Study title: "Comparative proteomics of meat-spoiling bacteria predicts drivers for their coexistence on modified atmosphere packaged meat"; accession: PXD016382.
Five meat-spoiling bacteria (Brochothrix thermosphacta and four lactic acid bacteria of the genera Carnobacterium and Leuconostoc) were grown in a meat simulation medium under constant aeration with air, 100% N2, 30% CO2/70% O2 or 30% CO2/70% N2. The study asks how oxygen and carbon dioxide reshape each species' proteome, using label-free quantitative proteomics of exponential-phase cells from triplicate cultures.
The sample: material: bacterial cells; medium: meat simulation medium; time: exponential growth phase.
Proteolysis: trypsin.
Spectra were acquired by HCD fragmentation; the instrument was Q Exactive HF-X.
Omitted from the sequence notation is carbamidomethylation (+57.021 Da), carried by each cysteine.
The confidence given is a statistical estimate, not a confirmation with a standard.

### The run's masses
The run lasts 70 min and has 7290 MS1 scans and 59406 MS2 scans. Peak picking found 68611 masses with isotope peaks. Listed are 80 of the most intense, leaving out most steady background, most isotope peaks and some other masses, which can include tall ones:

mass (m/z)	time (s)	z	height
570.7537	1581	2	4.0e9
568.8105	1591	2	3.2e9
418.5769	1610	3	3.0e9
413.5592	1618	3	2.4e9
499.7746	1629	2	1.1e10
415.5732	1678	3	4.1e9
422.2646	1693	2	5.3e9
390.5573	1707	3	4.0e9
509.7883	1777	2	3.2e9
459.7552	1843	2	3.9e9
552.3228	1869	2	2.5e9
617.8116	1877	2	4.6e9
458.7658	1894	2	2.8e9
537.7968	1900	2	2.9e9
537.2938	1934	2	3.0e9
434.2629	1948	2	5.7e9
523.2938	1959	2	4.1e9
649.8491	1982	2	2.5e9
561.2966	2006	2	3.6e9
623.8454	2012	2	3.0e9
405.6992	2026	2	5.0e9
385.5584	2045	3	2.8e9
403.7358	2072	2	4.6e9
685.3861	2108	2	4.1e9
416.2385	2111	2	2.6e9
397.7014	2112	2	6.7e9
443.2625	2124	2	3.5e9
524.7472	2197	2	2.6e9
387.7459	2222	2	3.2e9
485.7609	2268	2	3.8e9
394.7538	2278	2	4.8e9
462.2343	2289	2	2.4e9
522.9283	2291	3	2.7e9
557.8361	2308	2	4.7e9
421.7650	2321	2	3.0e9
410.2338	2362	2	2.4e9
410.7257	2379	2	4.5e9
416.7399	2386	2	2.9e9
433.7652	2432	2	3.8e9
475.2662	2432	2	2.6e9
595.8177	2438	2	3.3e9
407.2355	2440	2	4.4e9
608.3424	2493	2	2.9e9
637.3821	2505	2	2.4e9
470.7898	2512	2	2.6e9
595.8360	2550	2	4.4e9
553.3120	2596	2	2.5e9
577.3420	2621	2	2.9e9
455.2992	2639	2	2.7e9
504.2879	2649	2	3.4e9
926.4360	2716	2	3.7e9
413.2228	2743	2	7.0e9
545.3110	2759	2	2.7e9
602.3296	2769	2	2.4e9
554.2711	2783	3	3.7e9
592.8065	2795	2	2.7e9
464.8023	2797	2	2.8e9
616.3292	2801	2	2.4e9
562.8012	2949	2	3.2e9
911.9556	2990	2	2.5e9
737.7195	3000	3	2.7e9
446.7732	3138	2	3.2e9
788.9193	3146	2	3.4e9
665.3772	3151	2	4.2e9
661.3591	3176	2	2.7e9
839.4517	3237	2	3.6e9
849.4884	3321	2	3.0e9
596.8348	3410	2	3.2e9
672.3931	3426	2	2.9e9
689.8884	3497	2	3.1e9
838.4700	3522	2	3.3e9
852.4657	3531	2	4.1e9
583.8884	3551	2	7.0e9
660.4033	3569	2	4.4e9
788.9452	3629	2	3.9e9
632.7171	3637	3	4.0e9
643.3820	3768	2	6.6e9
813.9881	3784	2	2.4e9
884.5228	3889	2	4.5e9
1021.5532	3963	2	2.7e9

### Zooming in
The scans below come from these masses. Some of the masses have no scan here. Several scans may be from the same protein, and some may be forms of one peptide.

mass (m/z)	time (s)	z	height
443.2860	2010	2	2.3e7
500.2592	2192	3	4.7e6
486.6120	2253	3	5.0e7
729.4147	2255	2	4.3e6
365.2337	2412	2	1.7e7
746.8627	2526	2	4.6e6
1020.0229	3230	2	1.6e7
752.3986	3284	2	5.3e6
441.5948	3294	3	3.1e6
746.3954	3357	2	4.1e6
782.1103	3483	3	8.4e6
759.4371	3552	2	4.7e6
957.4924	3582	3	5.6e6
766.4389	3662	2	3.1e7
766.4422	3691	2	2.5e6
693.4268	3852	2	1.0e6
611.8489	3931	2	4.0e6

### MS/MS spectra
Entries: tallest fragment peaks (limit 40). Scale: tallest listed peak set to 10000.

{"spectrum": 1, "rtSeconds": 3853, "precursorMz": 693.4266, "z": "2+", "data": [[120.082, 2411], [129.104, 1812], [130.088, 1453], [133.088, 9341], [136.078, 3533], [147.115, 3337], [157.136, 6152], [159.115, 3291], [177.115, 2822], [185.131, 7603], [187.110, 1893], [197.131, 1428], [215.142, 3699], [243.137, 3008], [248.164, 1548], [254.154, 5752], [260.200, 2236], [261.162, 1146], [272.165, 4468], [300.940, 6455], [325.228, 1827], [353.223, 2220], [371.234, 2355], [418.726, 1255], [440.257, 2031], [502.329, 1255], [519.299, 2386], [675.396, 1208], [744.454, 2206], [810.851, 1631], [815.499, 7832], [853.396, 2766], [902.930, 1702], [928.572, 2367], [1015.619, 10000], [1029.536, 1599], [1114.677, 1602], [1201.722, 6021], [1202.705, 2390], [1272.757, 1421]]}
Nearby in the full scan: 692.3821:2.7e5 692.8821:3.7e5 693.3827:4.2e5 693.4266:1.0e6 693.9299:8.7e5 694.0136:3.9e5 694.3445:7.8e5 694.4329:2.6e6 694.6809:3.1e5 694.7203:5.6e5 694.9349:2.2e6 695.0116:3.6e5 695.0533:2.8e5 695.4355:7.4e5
Proposed sequence: IASVSIAELLELK
Match probability: 0.99
Peak annotations: y1-H2O 129.104, y1-NH3 130.088, y1 147.115, a2 157.136, internal-SV-CO 159.115, b2 185.131, internal-SV 187.110, internal-EL-CO 215.142, internal-EL 243.137, b3-H2O 254.154, y2 260.200, b3 272.165, b4-H2O 353.223, b4 371.234, b5-H2O 440.257, y4 502.329, y6 744.454, y7 815.499, y8 928.572, y9 1015.619, y10 1114.677, y11 1201.722, y12 1272.757

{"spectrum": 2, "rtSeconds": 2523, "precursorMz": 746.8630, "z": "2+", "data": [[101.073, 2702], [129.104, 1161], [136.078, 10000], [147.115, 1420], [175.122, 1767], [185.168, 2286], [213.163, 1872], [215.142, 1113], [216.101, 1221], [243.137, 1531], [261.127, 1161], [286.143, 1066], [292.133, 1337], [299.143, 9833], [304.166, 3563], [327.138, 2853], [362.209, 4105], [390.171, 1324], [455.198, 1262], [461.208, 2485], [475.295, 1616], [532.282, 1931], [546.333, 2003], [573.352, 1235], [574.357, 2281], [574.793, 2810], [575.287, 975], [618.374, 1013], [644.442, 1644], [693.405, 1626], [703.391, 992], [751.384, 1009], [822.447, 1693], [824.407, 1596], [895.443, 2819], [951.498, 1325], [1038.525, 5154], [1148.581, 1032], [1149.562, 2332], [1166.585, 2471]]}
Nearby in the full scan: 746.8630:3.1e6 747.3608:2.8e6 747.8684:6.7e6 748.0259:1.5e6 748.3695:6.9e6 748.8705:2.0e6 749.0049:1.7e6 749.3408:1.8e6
Proposed sequence: YYQSEEFALSQK
Match probability: 0.99
Peak annotations: immonium Q 101.073, y1-H2O 129.104, immonium Y 136.078, y1 147.115, internal-QS 216.101, internal-YQ 292.133, a2 299.143, b2 327.138, y3 362.209, b3 455.198, y4 475.295, y5 546.333, y10-H2O^2 574.793, y10-NH3^2 575.287, y6 693.405, y7 822.447, y8 951.498, y9 1038.525, y10-H2O 1148.581, y10-NH3 1149.562, y10 1166.585

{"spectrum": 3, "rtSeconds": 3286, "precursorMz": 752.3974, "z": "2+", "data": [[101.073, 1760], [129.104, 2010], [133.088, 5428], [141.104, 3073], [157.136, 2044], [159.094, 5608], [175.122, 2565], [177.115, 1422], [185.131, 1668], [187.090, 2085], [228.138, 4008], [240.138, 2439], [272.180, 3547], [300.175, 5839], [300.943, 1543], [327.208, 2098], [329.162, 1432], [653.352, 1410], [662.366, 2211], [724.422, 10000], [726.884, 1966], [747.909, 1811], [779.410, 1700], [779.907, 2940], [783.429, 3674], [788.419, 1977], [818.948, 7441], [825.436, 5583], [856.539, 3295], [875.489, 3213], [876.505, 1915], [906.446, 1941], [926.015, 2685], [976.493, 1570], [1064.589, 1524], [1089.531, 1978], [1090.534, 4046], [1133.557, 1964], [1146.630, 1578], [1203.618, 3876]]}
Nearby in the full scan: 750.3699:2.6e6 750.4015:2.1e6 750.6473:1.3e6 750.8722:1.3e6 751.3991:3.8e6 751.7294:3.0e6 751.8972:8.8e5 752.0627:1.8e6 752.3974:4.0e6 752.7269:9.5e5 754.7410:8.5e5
Proposed sequence: LWINSLENDEIR with an M+2 precursor
Match probability: 0.25
Competing matches: anything else (confidence 0.75)
Peak annotations: immonium W 159.094, y1 175.122, a2 272.180, b2 300.175, y9 1089.531, y9 M+1 1090.534

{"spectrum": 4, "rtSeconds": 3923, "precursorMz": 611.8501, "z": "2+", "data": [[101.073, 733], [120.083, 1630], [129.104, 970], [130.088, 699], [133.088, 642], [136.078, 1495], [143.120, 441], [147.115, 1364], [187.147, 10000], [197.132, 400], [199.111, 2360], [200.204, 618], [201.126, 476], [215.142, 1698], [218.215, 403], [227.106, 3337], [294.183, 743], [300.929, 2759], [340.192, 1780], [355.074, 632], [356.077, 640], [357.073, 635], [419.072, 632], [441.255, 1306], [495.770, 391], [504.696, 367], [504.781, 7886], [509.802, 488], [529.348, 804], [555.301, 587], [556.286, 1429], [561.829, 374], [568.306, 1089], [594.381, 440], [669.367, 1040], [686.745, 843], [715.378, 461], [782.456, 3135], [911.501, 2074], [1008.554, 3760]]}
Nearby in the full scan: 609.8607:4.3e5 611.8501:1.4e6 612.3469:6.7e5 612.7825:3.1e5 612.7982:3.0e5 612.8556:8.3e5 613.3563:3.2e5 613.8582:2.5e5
Proposed sequence: TLPELIDFFK
Match probability: 0.99
Peak annotations: immonium F 120.083, y1-H2O 129.104, y1-NH3 130.088, y1 147.115, a2 187.147, b2-H2O 197.132, internal-PE-CO 199.111, b2 215.142, internal-PE 227.106, y2 294.183, internal-LPE 340.192, y3 441.255, y8-H2O^2 495.770, y8^2 504.781, y4 556.286, internal-PELID 568.306, y5 669.367, internal-PELIDF 715.378, y6 782.456, y7 911.501, y8 1008.554

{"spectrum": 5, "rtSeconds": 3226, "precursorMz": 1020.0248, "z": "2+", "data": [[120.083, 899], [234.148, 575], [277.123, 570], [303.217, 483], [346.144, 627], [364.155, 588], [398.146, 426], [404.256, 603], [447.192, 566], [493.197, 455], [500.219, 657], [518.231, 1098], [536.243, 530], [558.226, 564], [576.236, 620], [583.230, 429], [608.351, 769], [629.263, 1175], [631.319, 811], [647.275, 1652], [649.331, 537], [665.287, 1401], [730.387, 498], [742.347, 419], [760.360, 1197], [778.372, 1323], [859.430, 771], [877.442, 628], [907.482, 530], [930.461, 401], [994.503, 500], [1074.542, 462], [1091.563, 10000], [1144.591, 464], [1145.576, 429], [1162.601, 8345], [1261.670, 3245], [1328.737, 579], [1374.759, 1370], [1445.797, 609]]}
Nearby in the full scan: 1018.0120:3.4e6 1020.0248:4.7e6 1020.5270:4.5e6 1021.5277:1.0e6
Proposed sequence: ESFETALVAPSGNQGFGLSK
Match probability: 0.99
Peak annotations: immonium F 120.083, y2 234.148, internal-FE 277.123, b3-H2O 346.144, b3 364.155, y4 404.256, b4 493.197, b5-H2O 576.236, y6 608.351, b6-H2O 647.275, b6 665.287, b7-H2O 760.360, b7 778.372, b8-H2O 859.430, b8 877.442, y9 907.482, b9-H2O 930.461, y10 994.503, y11-NH3 1074.542, y11 1091.563, y12-H2O 1144.591, y12-NH3 1145.576, y12 1162.601, y13 1261.670, y14 1374.759, y15 1445.797

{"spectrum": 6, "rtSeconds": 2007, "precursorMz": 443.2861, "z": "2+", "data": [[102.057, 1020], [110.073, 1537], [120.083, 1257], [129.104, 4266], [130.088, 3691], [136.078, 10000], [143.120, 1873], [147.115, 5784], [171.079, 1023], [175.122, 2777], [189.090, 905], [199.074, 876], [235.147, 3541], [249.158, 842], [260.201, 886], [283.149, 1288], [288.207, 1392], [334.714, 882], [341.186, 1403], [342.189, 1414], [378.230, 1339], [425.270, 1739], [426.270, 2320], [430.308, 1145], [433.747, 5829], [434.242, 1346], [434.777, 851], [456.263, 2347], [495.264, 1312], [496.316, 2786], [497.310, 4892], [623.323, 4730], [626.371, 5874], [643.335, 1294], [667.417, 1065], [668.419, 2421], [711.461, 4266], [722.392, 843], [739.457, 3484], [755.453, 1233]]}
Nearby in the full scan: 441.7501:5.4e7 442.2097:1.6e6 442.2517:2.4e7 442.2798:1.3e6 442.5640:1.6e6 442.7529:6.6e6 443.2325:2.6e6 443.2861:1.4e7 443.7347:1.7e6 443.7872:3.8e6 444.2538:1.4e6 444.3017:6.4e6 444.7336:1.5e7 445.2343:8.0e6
Proposed sequence: RAVELGLK
Match probability: 0.90
Peak annotations: immonium E 102.057, y1-H2O 129.104, y1-NH3 130.088, y1 147.115, y2 260.201, y4 430.308, prec-NH3^2 434.777, b4 456.263, b6 626.371, a7 711.461, b7 739.457

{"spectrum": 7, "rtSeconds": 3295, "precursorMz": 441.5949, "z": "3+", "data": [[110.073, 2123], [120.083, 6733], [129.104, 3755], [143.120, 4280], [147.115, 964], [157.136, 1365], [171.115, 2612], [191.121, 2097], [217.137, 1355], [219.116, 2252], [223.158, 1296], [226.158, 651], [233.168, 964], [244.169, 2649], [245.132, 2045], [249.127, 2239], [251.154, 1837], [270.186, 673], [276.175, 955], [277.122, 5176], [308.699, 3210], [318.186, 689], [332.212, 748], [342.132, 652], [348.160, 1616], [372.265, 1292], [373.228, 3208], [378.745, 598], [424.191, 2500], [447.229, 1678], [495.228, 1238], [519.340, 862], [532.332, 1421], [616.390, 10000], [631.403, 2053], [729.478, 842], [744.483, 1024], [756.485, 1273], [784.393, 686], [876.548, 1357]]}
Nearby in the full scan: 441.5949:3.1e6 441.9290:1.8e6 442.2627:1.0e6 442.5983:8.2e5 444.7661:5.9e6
Proposed sequence: VAFEFIPFKPK
Match probability: 0.99
Peak annotations: immonium F 120.083, y1-H2O 129.104, a2 143.120, y1 147.115, b2 171.115, internal-AF-CO 191.121, internal-PF-CO 217.137, internal-AF 219.116, y2-H2O 226.158, y2 244.169, internal-PF 245.132, internal-FE-CO 249.127, internal-FK 276.175, internal-FE 277.122, y5^2 308.699, b3 318.186, internal-AFE 348.160, y3 372.265, internal-PFK 373.228, internal-FEF 424.191, b4 447.229, internal-AFEF 495.228, y4 519.340, y5 616.390, y6 729.478, y7 876.548

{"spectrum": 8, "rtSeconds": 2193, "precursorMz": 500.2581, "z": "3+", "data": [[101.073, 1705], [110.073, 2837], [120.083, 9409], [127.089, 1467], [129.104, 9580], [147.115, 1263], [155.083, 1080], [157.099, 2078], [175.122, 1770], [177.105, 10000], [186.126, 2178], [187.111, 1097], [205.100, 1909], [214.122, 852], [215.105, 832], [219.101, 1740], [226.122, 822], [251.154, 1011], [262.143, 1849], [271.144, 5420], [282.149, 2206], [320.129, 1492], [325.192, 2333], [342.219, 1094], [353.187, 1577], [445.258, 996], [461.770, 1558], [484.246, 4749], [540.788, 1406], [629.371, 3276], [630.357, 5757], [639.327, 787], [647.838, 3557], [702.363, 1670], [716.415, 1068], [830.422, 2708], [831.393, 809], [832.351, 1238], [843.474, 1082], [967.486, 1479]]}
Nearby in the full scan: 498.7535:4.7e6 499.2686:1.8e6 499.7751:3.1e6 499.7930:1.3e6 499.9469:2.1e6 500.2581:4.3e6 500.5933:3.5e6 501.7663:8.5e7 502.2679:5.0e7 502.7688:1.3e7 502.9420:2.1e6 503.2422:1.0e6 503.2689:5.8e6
Proposed sequence: GFDVIHQQEQAAR
Match probability: 0.99
Peak annotations: immonium Q 101.073, immonium H 110.073, immonium F 120.083, y1 175.122, a2 177.105, internal-DV-CO 187.111, b2 205.100, internal-DV 215.105, internal-IH 251.154, internal-QAA 271.144, b3 320.129, y4 445.258, y8^2 484.246, y9^2 540.788, y11-NH3^2 639.327, y11^2 647.838, y6 702.363, y7 830.422, y8 967.486

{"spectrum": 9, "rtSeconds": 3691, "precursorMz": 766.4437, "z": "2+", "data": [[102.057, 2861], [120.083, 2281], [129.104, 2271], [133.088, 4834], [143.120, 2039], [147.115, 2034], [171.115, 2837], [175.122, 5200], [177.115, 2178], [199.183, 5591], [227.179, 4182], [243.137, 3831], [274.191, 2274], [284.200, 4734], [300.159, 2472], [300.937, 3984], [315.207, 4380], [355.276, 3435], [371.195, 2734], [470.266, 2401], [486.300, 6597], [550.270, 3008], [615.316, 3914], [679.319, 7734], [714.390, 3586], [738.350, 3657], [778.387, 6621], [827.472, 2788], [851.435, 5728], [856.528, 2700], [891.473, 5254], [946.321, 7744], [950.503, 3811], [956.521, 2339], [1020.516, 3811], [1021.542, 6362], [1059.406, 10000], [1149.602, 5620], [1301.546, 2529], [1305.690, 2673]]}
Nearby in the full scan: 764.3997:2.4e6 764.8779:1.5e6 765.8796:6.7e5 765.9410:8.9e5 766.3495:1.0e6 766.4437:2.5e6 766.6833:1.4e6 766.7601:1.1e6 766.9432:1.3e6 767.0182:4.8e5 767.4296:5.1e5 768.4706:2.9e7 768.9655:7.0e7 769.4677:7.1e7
Proposed sequence: LLGVQAVIAESFER
Match probability: 0.90
Peak annotations: immonium E 102.057, immonium F 120.083, y1 175.122, a2 199.183, b2 227.179, b3 284.200, y6 738.350, y7 851.435, y8 950.503, y9 1021.542, y10 1149.602, y12 1305.690

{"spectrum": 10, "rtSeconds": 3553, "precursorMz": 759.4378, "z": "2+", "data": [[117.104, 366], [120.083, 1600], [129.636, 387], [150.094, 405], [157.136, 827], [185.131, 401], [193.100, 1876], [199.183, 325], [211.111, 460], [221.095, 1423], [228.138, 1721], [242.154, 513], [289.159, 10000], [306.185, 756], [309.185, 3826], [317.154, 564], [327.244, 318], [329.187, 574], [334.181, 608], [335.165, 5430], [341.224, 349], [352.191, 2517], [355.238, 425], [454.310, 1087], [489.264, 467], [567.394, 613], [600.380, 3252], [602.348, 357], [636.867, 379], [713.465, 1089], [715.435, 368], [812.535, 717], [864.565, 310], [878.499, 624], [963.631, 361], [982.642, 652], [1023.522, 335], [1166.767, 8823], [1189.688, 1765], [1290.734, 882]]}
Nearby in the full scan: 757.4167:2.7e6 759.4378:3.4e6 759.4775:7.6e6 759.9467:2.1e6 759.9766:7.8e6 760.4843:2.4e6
Proposed sequence: VQTPTLYLIWQR
Match probability: 0.90
Peak annotations: b2-NH3 211.111, b2 228.138, b3 329.187, y3 489.264, y4 602.348, y10-H2O^2 636.867, y5 715.435, y6 878.499, y9 1189.688, y10 1290.734

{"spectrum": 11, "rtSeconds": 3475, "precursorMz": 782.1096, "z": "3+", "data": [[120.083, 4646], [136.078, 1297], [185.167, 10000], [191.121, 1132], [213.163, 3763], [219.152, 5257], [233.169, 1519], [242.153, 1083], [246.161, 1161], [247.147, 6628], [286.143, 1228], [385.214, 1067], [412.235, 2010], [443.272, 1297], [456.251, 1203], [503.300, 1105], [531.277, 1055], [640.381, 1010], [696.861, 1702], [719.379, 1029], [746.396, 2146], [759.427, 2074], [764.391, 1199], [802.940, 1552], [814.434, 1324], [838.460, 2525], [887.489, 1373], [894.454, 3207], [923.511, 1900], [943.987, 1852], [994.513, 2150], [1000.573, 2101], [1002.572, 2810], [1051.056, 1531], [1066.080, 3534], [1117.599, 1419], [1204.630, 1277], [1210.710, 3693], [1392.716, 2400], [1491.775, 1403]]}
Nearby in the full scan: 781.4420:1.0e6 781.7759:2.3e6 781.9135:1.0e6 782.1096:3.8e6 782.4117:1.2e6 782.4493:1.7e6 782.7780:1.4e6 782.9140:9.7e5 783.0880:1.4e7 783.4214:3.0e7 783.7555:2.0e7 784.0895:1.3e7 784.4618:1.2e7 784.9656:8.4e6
Proposed sequence: none found

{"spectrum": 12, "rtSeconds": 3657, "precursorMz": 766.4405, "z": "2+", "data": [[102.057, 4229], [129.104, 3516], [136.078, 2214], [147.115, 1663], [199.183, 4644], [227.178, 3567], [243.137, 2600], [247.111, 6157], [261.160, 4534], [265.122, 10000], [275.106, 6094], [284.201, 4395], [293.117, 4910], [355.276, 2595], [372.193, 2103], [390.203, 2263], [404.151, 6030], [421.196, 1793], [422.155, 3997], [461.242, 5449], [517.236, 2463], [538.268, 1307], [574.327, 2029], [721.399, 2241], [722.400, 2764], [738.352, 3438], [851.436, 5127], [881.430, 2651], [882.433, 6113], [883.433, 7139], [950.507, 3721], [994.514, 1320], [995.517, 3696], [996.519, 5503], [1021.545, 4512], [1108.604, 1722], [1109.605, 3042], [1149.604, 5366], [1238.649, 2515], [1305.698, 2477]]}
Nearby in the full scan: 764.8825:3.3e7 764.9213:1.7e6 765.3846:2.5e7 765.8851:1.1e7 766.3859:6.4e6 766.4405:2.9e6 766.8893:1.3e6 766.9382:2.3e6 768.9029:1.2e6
Same precursor as scan 9. The peaks in common include scan 9's b2, b3, y6, y7, y8, y9, y10 and y12.
Proposed sequence: LLGVQAVIAESFER
Match probability: 0.99
Peak annotations: immonium E 102.057, a2 199.183, b2 227.178, b3 284.201, y4 538.268, y6 738.352, y7 851.436, y8 950.507, y9 1021.545, y10 1149.604, y12 1305.698

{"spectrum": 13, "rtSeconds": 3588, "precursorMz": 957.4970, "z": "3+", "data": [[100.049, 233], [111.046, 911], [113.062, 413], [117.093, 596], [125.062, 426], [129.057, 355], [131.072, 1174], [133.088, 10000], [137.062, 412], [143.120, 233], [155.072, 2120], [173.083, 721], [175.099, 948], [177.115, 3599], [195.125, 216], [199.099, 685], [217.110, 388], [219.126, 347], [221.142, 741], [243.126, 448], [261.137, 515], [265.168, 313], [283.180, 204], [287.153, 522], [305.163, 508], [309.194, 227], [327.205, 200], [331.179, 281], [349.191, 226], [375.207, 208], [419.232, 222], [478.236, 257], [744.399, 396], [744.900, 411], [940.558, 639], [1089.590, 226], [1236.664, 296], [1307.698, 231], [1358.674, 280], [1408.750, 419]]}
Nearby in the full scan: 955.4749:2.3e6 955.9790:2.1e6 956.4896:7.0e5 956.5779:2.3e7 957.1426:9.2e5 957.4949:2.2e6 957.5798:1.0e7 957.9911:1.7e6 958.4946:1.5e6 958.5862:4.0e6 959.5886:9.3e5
Proposed sequence: unknown

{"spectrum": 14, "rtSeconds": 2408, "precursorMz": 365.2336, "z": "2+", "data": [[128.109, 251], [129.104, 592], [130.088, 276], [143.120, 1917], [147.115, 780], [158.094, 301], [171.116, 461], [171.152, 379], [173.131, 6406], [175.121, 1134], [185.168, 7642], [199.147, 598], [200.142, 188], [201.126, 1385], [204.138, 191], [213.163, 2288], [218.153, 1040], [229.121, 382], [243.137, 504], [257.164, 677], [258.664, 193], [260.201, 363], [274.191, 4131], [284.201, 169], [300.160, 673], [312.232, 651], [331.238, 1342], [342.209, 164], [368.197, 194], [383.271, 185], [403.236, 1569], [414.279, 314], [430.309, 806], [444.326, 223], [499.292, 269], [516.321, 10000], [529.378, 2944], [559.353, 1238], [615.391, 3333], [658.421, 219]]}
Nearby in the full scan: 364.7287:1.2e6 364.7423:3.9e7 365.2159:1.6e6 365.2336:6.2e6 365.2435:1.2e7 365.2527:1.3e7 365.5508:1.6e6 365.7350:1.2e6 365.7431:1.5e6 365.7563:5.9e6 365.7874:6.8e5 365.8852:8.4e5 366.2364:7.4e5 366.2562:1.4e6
Proposed sequence: AVDLALK
Match probability: 0.70
Competing matches: AVELGLK (confidence 0.15)
Peak annotations (best match): y1-H2O 129.104, y1-NH3 130.088, a2 143.120, y1 147.115, b2 171.116, y2 260.201, y3 331.238, y4 444.326, y5 559.353, y6 658.421

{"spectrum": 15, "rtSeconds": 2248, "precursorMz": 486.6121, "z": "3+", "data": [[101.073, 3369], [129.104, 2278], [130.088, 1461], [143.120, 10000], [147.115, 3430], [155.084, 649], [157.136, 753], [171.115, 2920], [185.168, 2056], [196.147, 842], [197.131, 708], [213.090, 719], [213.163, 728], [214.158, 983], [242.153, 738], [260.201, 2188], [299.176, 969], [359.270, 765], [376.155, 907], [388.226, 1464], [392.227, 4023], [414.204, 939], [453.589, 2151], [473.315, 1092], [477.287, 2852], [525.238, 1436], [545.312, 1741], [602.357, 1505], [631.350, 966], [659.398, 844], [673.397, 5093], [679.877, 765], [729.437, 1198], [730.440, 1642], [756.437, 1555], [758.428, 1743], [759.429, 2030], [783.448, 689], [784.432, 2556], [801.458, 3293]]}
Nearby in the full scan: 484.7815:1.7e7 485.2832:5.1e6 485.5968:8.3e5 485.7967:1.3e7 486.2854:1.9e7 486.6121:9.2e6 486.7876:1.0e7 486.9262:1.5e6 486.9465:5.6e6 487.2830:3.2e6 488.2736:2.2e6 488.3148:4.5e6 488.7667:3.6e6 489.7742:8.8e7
Proposed sequence: VPDYVKPSLAPGSK
Match probability: 0.90
Peak annotations: y1-H2O 129.104, y1-NH3 130.088, y1 147.115, b2 197.131, y4 388.226, y13^3 453.589, y12^2 631.350, y13^2 679.877, y8 756.437

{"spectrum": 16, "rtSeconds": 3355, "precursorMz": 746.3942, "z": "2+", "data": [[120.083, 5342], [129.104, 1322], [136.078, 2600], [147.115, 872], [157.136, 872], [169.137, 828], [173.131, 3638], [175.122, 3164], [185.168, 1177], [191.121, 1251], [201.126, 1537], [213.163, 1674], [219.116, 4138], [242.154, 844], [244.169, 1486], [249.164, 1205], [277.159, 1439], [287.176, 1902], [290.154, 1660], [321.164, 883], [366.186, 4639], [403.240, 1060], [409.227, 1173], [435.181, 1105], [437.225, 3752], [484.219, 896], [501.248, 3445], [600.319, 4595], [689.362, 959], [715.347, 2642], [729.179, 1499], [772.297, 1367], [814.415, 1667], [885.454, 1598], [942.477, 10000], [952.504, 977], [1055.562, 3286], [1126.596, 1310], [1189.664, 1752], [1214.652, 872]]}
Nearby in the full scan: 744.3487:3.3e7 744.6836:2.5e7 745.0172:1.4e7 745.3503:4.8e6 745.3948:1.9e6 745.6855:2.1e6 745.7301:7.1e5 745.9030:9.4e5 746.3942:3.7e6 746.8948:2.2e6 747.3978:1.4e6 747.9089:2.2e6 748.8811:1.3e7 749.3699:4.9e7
Proposed sequence: FAFAIGAVDVPNDR
Match probability: 0.99
Peak annotations: immonium F 120.083, y1 175.122, a2 191.121, b2 219.116, internal-AIG 242.154, internal-AFA 290.154, b3 366.186, internal-AFAI 403.240, a4 409.227, b4 437.225, y4-NH3 484.219, y4 501.248, y5 600.319, y6 715.347, y7 814.415, y8 885.454, y9 942.477, y10 1055.562, y11 1126.596

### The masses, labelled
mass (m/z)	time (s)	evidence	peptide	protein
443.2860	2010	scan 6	RAVELGLK	acnA
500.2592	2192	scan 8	GFDVIHQQEQAAR	DNA topoisomerase (A0A1D2LZI6)
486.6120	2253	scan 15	VPDYVKPSLAPGSK	acnA
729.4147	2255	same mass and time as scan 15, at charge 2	VPDYVKPSLAPGSK	acnA
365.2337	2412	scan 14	AVDLALK (uncertain)	-
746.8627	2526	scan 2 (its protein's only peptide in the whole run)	YYQSEEFALSQK	ABC transporter permease (A0A1D2LV05) (rests on one peptide)
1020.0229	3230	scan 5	ESFETALVAPSGNQGFGLSK	acnA
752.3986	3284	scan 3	LWINSLENDEIR with an M+2 precursor (only a guess)	DNA topoisomerase (A0A1D2LZI6), if the peptide is right
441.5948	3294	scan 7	VAFEFIPFKPK	DNA topoisomerase (A0A1D2LZI6)
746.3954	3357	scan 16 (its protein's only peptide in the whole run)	FAFAIGAVDVPNDR	tagO (rests on one peptide)
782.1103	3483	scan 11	not assigned	-
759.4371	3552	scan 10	VQTPTLYLIWQR	DNA topoisomerase (A0A1D2LZI6)
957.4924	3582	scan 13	not assigned	-
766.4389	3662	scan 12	LLGVQAVIAESFER	acnA
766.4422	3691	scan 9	LLGVQAVIAESFER	acnA
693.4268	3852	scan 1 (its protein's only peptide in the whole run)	IASVSIAELLELK	DNA-3-methyladenine glycosylase II (A0A1D2LWE3) (rests on one peptide)
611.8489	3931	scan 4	TLPELIDFFK	DNA topoisomerase (A0A1D2LZI6)

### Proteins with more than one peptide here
- Scans 4, 7, 8 and 10: 4 peptides of DNA topoisomerase (CNY62_01530, A0A1D2LZI6). These scans cover residues 200-211, 247-269 and 691-701 of its 705 residues. Scan 3 may belong here too.
- Scans 5, 6, 9, 12 and 15: 4 peptides of Aconitate hydratase (acnA, A0A1D2K4S7). These scans cover residues 389-408, 458-479 and 793-806 of its 899 residues.